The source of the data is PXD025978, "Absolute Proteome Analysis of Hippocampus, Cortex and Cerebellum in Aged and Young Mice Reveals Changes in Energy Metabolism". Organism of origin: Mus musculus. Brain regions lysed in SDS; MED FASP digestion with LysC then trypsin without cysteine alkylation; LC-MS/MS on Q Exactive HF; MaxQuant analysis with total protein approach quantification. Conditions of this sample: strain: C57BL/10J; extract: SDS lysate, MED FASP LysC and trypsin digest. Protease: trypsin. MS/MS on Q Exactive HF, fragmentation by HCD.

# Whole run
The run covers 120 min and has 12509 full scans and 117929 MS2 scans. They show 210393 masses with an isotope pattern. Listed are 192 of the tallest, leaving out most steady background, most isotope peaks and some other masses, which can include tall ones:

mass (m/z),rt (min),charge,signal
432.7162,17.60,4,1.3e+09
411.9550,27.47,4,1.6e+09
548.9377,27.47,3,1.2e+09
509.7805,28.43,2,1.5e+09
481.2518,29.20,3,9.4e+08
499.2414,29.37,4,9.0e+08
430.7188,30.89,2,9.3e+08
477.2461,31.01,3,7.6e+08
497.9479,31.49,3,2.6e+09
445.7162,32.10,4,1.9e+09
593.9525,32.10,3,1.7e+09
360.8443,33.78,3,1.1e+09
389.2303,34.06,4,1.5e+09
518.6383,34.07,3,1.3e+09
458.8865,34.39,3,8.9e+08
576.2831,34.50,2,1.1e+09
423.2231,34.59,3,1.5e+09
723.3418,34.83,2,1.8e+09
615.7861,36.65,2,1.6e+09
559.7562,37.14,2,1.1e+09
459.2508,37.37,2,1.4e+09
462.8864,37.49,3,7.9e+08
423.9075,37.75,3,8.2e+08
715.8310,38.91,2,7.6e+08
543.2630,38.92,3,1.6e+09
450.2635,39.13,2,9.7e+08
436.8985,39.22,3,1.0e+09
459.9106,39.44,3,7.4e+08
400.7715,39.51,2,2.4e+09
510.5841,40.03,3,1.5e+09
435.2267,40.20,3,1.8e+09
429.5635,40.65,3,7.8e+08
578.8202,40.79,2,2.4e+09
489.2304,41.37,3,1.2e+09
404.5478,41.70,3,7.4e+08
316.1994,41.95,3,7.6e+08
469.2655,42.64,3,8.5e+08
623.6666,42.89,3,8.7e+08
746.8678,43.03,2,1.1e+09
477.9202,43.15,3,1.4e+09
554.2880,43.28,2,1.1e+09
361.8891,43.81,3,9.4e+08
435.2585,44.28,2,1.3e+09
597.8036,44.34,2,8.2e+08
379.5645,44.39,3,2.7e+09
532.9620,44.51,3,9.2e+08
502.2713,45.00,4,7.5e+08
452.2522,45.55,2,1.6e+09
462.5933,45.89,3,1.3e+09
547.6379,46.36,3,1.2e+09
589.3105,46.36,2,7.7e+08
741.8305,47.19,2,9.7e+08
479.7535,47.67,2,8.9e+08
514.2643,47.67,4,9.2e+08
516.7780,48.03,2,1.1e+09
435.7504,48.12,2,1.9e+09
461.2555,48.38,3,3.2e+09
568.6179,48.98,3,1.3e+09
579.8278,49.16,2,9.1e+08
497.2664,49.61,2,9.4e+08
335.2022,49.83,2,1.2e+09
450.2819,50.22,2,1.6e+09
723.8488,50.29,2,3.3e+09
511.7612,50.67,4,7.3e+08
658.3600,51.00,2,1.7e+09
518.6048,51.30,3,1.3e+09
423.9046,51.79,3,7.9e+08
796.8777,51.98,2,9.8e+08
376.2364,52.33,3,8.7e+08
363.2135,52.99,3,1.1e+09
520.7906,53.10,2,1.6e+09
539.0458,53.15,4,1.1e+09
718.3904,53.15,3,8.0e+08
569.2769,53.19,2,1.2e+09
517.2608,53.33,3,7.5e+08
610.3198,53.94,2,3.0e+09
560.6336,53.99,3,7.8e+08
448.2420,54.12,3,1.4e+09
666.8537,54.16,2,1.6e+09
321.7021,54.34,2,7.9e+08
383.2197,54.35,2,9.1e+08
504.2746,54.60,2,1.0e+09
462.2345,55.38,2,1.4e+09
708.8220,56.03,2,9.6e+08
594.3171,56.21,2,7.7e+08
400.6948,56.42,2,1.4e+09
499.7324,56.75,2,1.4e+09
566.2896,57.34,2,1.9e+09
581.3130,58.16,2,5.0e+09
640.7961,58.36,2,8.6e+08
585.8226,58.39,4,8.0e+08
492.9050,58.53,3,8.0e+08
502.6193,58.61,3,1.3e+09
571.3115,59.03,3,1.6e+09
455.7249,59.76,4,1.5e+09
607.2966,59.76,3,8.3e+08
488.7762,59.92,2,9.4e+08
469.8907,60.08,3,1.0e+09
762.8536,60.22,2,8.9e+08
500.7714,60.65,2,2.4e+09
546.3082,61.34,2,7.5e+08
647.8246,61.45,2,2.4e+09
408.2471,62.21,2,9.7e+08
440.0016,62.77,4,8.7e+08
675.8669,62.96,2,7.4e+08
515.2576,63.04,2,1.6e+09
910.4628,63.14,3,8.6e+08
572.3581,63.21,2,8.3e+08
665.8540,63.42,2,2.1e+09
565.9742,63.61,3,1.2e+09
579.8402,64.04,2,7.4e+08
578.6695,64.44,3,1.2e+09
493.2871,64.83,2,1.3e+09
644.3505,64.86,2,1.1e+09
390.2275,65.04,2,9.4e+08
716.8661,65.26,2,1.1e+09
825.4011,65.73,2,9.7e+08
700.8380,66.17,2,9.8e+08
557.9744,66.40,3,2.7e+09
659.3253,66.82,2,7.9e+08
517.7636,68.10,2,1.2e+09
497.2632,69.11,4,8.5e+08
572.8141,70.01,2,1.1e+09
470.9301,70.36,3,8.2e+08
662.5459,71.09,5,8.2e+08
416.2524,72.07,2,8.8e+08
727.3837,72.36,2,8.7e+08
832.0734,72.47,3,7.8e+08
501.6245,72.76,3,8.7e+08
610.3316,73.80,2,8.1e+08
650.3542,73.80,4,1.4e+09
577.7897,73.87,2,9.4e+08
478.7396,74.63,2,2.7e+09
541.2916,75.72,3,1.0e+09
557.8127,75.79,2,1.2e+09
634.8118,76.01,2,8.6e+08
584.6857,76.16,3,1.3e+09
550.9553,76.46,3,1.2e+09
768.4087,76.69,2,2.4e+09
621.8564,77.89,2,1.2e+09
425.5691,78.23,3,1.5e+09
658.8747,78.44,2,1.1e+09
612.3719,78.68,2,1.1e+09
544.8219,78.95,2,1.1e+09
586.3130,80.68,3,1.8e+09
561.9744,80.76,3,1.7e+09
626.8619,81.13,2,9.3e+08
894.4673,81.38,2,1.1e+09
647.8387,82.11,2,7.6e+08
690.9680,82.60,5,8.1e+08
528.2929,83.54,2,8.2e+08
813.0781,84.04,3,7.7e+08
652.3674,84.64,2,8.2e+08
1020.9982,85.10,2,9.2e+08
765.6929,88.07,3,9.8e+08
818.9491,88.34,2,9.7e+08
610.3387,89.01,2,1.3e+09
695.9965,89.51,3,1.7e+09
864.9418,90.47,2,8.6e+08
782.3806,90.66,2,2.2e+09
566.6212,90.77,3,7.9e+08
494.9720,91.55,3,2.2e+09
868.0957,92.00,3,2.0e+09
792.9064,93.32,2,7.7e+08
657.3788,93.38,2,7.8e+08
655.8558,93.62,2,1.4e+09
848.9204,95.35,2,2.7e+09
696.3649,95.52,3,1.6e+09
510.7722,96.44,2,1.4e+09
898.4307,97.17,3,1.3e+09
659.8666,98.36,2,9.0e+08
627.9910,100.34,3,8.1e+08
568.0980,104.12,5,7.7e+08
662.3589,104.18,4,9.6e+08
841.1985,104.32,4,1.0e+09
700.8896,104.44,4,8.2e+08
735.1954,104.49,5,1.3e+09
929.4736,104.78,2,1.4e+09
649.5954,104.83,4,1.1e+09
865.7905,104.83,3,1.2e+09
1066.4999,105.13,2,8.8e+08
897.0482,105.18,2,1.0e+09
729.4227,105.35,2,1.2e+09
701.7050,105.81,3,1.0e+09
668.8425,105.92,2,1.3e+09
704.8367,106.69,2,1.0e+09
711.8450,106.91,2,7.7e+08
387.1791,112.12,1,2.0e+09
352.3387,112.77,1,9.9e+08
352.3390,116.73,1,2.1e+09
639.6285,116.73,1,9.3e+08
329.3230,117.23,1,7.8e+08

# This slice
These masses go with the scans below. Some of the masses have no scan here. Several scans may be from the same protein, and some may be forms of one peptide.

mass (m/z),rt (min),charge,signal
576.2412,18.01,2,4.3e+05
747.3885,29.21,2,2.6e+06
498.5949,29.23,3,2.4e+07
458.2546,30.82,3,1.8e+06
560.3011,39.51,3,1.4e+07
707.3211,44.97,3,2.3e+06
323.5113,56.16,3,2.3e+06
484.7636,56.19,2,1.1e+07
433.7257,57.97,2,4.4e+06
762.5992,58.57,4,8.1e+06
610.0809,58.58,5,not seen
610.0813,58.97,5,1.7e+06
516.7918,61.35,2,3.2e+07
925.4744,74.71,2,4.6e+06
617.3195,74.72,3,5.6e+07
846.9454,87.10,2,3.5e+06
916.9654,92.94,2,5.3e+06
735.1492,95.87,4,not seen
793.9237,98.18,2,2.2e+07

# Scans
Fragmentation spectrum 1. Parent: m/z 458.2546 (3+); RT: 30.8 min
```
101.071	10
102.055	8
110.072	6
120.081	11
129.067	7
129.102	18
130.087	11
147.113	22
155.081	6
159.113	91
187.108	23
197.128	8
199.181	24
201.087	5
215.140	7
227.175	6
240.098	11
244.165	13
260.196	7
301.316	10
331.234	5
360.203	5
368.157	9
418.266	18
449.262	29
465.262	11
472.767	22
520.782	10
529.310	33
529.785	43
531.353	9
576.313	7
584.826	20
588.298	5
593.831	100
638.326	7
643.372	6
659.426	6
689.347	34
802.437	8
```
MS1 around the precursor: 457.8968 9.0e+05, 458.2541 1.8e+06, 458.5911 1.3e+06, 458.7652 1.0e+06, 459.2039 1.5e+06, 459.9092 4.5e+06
Marked peaks: 147.113 is y1 +K | 472.767 is y8^2+ | 529.310 is y9^2+ +L | 593.831 is y10^2+ +E | 187.108 is b2 +SV | 129.102 is y1-H2O | 130.087 is y1-NH3 | 584.826 is y10-H2O^2+ | 576.313 is b10-H2O^2+ | 159.113 is a2 | 102.055 is immonium E
Candidate: SVELGLEERRGK
Assignment confidence: 0.90
From: Adenylate cyclase type 5 (Adcy5, P84309)

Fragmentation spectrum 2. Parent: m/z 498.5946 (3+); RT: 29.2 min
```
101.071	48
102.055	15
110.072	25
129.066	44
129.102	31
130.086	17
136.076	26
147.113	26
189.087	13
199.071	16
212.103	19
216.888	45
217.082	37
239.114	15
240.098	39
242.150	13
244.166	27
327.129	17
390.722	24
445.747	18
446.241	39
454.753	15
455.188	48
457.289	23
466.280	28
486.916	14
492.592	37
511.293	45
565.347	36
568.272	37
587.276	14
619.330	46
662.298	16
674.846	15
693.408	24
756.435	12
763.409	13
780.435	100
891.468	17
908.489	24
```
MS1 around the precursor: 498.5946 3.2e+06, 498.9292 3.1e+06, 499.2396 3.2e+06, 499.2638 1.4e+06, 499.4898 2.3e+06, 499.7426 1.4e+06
Marked peaks: 147.113 is y1 +K | 466.280 is y3 +RY | 565.347 is y4 +V | 693.408 is y5 +Q | 780.435 is y6 +S | 390.722 is y6^2+ | 908.489 is y7 +Q | 454.753 is y7^2+ | 511.293 is y8^2+ +L | 619.330 is y10^2+ +SE | 129.102 is y1-H2O | 130.086 is y1-NH3 | 763.409 is y6-NH3 | 891.468 is y7-NH3 | 445.747 is y7-H2O^2+ | 446.241 is y7-NH3^2+ | 674.846 is y11-NH3^2+ | 239.114 is b2-H2O | 240.098 is b2-NH3 | 327.129 is b3-NH3 | 455.188 is b4-H2O | 568.272 is b5-H2O | 101.071 is a1 | 492.592 is precursor-H2O^3+ | 189.087 is int SE-CO | 199.071 is int SE-H2O | 217.082 is int SE | 242.150 is int LQ | 102.055 is immonium E | 136.076 is immonium Y
Candidate: QQSELQSQVRYK
Assignment confidence: 0.99
From: LIM and SH3 domain protein 1 (Lasp1, Q61792)

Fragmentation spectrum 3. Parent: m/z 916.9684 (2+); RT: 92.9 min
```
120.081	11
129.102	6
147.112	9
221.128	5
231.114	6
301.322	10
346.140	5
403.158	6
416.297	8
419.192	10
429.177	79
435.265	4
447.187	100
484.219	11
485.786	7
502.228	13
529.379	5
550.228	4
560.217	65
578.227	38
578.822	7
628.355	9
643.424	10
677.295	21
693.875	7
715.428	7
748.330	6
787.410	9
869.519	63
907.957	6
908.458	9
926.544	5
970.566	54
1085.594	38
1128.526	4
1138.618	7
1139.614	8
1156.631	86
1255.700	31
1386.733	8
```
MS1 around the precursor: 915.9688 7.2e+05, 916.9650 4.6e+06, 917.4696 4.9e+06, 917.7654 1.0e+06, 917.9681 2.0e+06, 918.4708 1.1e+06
Marked peaks: 147.112 is y1 +K | 416.297 is y3 +RL | 529.379 is y4 +L | 643.424 is y5 +N | 869.519 is y7 +PE | 970.566 is y8 +T | 485.786 is y8^2+ | 1085.594 is y9 +D | 1156.631 is y10 +A | 578.822 is y10^2+ | 1255.700 is y11 +V | 628.355 is y11^2+ | 1386.733 is y12 +M | 693.875 is y12^2+ | 346.140 is b3 +(pyro)-QSF | 447.187 is b4 +T | 578.227 is b5 +M | 677.295 is b6 +V | 748.330 is b7 +A | 129.102 is y1-H2O | 1138.618 is y10-H2O | 1139.614 is y10-NH3 | 429.177 is b4-H2O | 560.217 is b5-H2O | 419.192 is a4 | 907.957 is precursor-H2O^2+ | 908.458 is precursor-NH3^2+ | 231.114 is int MV | 120.081 is immonium F
Candidate: (pyro)-QSFTMVADTPENLRLK
Assignment confidence: 0.99
From: LIM and SH3 domain protein 1 (Lasp1, Q61792)

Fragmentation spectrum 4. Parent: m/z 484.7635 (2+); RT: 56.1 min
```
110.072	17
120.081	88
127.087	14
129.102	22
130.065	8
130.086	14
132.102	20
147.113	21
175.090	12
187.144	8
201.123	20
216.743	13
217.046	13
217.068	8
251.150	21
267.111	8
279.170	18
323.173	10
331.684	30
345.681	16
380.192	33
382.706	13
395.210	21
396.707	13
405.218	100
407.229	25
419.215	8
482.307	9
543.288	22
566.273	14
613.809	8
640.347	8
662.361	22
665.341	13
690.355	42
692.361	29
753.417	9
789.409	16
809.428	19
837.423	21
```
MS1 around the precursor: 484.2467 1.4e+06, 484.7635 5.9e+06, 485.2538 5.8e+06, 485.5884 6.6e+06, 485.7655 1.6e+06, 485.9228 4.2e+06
Marked peaks: 132.102 is y1 +I | 279.170 is y2 +F | 543.288 is b4 | 690.355 is b5 +F | 345.681 is b5^2+ | 837.423 is b6 +F | 419.215 is b6^2+ | 662.361 is a5 | 809.428 is a6 | 120.081 is immonium F
Candidate: RKEEFFI
Assignment confidence: 0.60
From: Cell adhesion molecule 4 (Cadm4, Q8R464), if the peptide is right
Likely also present: IHEWVPPSTPYK/3 at m/z 485.25, with 147.113 is y1 | 251.150 is b2 | 380.192 is b3 | 407.229 is y3 | 566.273 is b4 | 665.341 is b5 | 692.361 is y6 | 789.409 is y7

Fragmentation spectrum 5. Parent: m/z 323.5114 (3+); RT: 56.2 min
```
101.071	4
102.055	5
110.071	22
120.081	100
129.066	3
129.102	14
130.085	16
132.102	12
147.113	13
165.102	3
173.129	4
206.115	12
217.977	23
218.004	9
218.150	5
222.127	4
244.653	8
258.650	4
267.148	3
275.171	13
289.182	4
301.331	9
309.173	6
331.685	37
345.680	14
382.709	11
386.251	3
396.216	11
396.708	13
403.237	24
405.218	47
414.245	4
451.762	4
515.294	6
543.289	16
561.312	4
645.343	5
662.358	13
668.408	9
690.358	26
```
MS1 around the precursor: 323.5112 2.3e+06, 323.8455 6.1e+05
Marked peaks: 132.102 is y1 +I | 414.245 is b3 +RKE | 543.289 is b4 +E | 690.358 is b5 +F | 345.680 is b5^2+ | 386.251 is a3 | 515.294 is a4 | 662.358 is a5 | 102.055 is immonium E | 120.081 is immonium F
Candidate: RKEEFFI
Assignment confidence: 0.95
From: Cell adhesion molecule 4 (Cadm4, Q8R464)

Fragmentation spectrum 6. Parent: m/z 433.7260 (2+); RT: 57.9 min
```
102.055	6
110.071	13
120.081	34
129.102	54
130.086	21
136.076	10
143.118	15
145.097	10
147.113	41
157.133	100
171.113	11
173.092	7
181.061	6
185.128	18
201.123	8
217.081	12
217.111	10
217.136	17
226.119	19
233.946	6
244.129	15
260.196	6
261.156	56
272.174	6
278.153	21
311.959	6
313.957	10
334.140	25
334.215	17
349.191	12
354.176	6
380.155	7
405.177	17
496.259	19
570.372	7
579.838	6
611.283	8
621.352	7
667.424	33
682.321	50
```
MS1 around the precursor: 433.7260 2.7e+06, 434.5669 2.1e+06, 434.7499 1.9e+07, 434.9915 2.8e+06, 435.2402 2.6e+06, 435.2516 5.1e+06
Marked peaks: 147.113 is y1 +K | 278.153 is y2 +M | 349.191 is y3 +A | 496.259 is y4 +F | 611.283 is y5 +D | 682.321 is y6 +A | 185.128 is b2 +AI | 129.102 is y1-H2O | 130.086 is y1-NH3 | 157.133 is a2 | 334.140 is int ADF | 405.177 is int ADFA | 120.081 is immonium F
Candidate: AIADFAMK
Assignment confidence: 0.99
From: Adenylate cyclase type 5 (Adcy5, P84309)

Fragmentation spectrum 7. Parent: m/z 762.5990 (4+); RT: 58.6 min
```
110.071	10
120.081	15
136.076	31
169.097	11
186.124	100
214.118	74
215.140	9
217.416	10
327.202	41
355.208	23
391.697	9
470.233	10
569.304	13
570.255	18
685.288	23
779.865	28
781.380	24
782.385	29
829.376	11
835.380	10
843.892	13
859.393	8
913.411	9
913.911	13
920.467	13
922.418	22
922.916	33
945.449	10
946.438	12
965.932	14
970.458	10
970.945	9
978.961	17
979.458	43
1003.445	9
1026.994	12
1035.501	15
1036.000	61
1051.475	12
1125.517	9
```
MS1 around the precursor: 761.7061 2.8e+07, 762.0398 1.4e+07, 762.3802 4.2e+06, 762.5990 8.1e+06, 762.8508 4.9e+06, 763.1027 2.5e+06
Marked peaks: 570.255 is y6 | 685.288 is y7 +N(deam) | 945.449 is y9 +FL | 779.865 is y15^2+ | 843.892 is y16^2+ +Q | 965.932 is y18^2+ +DE | 859.393 is b8 | 1003.445 is b10 +SG | 1051.475 is b20^2+ | 835.380 is y16-NH3^2+ | 110.071 is immonium H | 120.081 is immonium F | 136.076 is immonium Y
Candidate: GSYLTHEASGLDEQGEAREAFLN(deam)GGDGHK picked at isotope +1
Assignment confidence: 0.75
From: Cell adhesion molecule 4 (Cadm4, Q8R464), if the peptide is right

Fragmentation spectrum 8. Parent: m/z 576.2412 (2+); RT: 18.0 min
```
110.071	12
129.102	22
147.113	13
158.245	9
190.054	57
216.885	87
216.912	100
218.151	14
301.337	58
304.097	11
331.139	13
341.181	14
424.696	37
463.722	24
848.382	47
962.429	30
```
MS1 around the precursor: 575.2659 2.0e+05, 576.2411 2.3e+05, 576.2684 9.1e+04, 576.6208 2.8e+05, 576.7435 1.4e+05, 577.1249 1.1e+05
Marked peaks: 147.113 is y1 +K | 848.382 is y8 | 424.696 is y8^2+ | 962.429 is y9 +N | 190.054 is b1 +(ac)-M(ox) | 304.097 is b2 +N | 129.102 is y1-H2O
Candidate: (ac)-M(ox)NPNCARCGK
Assignment confidence: 0.90
From: LIM and SH3 domain protein 1 (Lasp1, Q61792)

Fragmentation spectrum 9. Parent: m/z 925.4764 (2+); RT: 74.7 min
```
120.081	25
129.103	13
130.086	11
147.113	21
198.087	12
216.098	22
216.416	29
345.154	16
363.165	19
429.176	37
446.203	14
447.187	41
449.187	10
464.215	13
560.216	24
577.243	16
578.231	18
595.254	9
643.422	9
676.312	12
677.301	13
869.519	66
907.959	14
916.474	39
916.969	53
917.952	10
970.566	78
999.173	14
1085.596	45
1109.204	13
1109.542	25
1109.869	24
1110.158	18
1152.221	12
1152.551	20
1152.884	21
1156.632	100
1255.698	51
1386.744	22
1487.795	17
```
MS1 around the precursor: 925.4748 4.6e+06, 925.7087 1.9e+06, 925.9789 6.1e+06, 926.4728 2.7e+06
Against scan 3, the neutral mass is about 17.02 Da heavier. Recurring here: scan 3's y1, y5, y7, y8, y9, y10, y11 and y12. Shifted by that mass: scan 3's b3 to 363.165, b4 to 464.215, b5 to 595.254.
Marked peaks: 147.113 is y1 +K | 643.422 is y5 | 869.519 is y7 +PE | 970.566 is y8 +T | 1085.596 is y9 +D | 1156.632 is y10 +A | 1255.698 is y11 +V | 1386.744 is y12 +M | 1487.795 is y13 +T | 216.098 is b2 +QS | 363.165 is b3 +F | 464.215 is b4 +T | 595.254 is b5 +M | 129.103 is y1-H2O | 130.086 is y1-NH3 | 198.087 is b2-H2O | 345.154 is b3-H2O | 446.203 is b4-H2O | 447.187 is b4-NH3 | 577.243 is b5-H2O | 578.231 is b5-NH3 | 676.312 is b6-H2O | 677.301 is b6-NH3 | 916.474 is precursor-H2O^2+ | 916.969 is precursor-NH3^2+ | 120.081 is immonium F
Candidate: QSFTMVADTPENLRLK
Assignment confidence: 0.99
From: LIM and SH3 domain protein 1 (Lasp1, Q61792)

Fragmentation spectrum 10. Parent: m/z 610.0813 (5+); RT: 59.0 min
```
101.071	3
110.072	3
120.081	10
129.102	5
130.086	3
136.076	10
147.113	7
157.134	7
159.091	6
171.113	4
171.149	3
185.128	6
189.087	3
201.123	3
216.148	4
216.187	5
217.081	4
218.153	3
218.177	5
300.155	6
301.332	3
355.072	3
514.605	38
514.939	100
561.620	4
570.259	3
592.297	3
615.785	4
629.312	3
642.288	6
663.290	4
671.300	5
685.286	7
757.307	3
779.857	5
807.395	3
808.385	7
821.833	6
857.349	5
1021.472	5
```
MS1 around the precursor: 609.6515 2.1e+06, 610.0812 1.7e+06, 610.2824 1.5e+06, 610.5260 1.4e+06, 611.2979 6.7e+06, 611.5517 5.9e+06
Marked peaks: 147.113 is y1 +K | 570.259 is y6 | 685.286 is y7 +N(deam) | 779.857 is y15^2+ | 129.102 is y1-H2O | 130.086 is y1-NH3 | 101.071 is immonium Q | 110.072 is immonium H | 120.081 is immonium F | 136.076 is immonium Y
Candidate: GSYLTHEASGLDEQGEAREAFLN(deam)GGDGHK
Assignment confidence: 0.55
From: Cell adhesion molecule 4 (Cadm4, Q8R464), if the peptide is right

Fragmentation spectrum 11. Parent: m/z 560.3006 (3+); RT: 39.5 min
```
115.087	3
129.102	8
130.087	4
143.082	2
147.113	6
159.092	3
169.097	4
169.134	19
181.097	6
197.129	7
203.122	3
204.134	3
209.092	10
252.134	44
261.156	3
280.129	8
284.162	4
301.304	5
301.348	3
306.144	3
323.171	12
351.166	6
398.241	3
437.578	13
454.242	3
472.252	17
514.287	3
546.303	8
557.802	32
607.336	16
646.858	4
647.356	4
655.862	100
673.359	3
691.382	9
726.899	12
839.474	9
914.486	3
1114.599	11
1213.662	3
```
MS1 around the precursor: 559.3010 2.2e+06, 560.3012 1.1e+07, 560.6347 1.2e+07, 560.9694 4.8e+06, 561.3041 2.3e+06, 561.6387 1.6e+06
Marked peaks: 147.113 is y1 +K | 204.134 is y2 +G | 261.156 is y3 +G | 472.252 is y6 +PGG | 914.486 is y10 | 514.287 is y11^2+ +I | 1114.599 is y12 +S | 557.802 is y12^2+ | 1213.662 is y13 +V | 607.336 is y13^2+ | 655.862 is y14^2+ +P | 691.382 is y15^2+ +A | 726.899 is y16^2+ +A | 129.102 is y1-H2O | 130.087 is y1-NH3 | 646.858 is y14-H2O^2+ | 647.356 is y14-NH3^2+ | 209.092 is b2-H2O | 280.129 is b3-H2O | 351.166 is b4-H2O | 115.087 is int AA-CO | 143.082 is int AA | 169.097 is int PA | 169.134 is int PV-CO | 197.129 is int PV | 284.162 is int PVS
Candidate: EPAAPVSIQRSAPGGGGK
Assignment confidence: 0.99
From: LIM and SH3 domain protein 1 (Lasp1, Q61792)

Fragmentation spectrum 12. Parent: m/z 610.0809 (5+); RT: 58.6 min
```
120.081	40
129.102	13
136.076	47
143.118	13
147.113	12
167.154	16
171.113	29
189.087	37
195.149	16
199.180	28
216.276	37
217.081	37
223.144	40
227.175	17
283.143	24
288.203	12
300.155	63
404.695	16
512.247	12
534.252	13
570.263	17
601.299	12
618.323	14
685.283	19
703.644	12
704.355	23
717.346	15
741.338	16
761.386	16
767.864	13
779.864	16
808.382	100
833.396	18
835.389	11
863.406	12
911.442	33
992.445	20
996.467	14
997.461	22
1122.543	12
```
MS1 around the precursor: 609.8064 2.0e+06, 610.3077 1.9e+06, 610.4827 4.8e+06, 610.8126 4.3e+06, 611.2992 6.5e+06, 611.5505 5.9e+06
Marked peaks: 147.113 is y1 +K | 570.263 is y6 | 685.283 is y7 +N(deam) | 779.864 is y15^2+ | 129.102 is y1-H2O | 835.389 is y16-NH3^2+ | 120.081 is immonium F | 136.076 is immonium Y
Candidate: GSYLTHEASGLDEQGEAREAFLN(deam)GGDGHK
Assignment confidence: 0.60
From: Cell adhesion molecule 4 (Cadm4, Q8R464), if the peptide is right

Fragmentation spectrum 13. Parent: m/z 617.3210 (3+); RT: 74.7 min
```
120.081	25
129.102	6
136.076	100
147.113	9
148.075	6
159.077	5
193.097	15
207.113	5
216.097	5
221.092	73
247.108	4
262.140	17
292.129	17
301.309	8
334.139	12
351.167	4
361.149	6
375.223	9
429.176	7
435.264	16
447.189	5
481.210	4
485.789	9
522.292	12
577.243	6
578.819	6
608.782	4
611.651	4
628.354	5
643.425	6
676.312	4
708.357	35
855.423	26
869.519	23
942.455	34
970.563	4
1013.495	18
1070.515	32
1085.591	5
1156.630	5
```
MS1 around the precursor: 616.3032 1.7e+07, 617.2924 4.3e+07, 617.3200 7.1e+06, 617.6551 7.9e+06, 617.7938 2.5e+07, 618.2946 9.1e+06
The same neutral mass as scan 9, in a different charge state and at about the same time. Recurring here: scan 9's b2, y1, y5, y7, y8, y9 and y10.
Marked peaks: 147.113 is y1 +K | 643.425 is y5 | 869.519 is y7 +PE | 435.264 is y7^2+ | 970.563 is y8 +T | 485.789 is y8^2+ | 1085.591 is y9 +D | 1156.630 is y10 +A | 578.819 is y10^2+ | 628.354 is y11^2+ +V | 216.097 is b2 +QS | 129.102 is y1-H2O | 447.189 is b4-NH3 | 577.243 is b5-H2O | 676.312 is b6-H2O | 611.651 is precursor-NH3^3+ | 120.081 is immonium F
Candidate: QSFTMVADTPENLRLK
Assignment confidence: 0.99
From: LIM and SH3 domain protein 1 (Lasp1, Q61792)
Likely also present: YGASFGEFIDK/2 at m/z 617.29, with 221.092 is b2 | 262.140 is y2 | 292.129 is b3 | 375.223 is y3 | 522.292 is y4 | 708.357 is y6 | 855.423 is y7 | 942.455 is y8 | 1013.495 is y9 | 1070.515 is y10

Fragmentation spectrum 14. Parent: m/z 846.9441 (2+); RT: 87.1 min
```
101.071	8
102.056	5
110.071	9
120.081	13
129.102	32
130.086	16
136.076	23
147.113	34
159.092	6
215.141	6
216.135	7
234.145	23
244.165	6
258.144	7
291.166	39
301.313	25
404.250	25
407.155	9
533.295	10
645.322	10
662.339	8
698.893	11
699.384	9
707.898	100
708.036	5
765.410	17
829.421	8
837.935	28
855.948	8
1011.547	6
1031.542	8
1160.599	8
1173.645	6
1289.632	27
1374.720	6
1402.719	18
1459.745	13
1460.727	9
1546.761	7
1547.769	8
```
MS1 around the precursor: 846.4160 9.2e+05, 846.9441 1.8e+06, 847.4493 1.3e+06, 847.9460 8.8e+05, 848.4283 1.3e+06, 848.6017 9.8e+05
Marked peaks: no assignments
Candidate: no confident match

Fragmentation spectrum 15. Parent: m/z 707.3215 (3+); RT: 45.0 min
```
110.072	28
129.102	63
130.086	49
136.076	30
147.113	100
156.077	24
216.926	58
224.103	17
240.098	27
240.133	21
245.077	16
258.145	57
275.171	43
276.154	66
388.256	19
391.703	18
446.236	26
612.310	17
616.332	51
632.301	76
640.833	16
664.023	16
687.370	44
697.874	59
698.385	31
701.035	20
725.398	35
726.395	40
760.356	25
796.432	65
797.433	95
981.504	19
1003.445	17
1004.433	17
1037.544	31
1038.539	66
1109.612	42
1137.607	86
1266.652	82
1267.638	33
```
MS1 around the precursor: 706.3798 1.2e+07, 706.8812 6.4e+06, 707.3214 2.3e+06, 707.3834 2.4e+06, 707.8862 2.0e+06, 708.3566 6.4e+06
Marked peaks: 446.236 is y4 | 632.301 is y6 +GE | 760.356 is y7 +Q | 1004.433 is y9 +DE | 1003.445 is b10 | 110.072 is immonium H | 136.076 is immonium Y
Candidate: GSYLTHEASGLDEQGEAREA
Assignment confidence: 0.85
Could also be: GSLYTHEASGLDEQGEAREA (prob. 0.05)
Two adjacent residues could be the other way round.
From: Cell adhesion molecule 4 (Cadm4, Q8R464)

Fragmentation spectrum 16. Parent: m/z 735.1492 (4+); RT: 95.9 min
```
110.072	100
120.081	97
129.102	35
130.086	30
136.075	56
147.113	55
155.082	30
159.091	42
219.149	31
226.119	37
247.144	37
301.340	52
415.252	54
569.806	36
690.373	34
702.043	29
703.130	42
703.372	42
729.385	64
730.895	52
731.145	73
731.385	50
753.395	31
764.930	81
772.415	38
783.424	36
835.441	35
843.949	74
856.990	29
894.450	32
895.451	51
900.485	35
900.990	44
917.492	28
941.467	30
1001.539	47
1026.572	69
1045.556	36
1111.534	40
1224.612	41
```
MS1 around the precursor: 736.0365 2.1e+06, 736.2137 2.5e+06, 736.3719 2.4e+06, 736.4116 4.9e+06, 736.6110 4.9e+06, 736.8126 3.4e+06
Marked peaks: no assignments
Candidate: no reliable match

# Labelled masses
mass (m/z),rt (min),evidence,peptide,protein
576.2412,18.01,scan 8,(ac)-M(ox)NPNCARCGK,Lasp1
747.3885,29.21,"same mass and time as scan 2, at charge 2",QQSELQSQVRYK,Lasp1
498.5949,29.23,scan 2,QQSELQSQVRYK,Lasp1
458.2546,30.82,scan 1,SVELGLEERRGK,Adcy5
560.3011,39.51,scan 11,EPAAPVSIQRSAPGGGGK,Lasp1
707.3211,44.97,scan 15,GSYLTHEASGLDEQGEAREA,Cadm4
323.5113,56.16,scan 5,RKEEFFI,Cadm4
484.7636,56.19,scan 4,RKEEFFI (uncertain),"Cadm4, if the peptide is right"
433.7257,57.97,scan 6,AIADFAMK,Adcy5
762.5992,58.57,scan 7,GSYLTHEASGLDEQGEAREAFLN(deam)GGDGHK picked at isotope +1 (uncertain),"Cadm4, if the peptide is right"
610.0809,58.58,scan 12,GSYLTHEASGLDEQGEAREAFLN(deam)GGDGHK (uncertain),"Cadm4, if the peptide is right"
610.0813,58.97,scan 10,GSYLTHEASGLDEQGEAREAFLN(deam)GGDGHK (uncertain),"Cadm4, if the peptide is right"
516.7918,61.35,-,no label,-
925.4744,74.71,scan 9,QSFTMVADTPENLRLK,Lasp1
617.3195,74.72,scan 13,QSFTMVADTPENLRLK,Lasp1
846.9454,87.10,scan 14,no label,-
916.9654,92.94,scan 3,(pyro)-QSFTMVADTPENLRLK,Lasp1
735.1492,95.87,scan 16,no label,-
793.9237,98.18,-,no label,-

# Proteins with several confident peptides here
- Scans 1 and 6: 2 peptides of Adenylate cyclase type 5 (Adcy5, P84309). These scans cover residues 156-167 and 1151-1158 of its 1262 residues.
- Scans 2, 3, 8, 9, 11 and 13: 4 peptides of LIM and SH3 domain protein 1 (Lasp1, Q61792). These scans cover residues 1-10, 60-87 and 190-207 of its 263 residues.
- Scans 5 and 15: 2 peptides of Cell adhesion molecule 4 (Cadm4, Q8R464). These scans cover residues 353-372 and 382-388 of its 388 residues. Scans 4, 7, 10 and 12 may belong here too.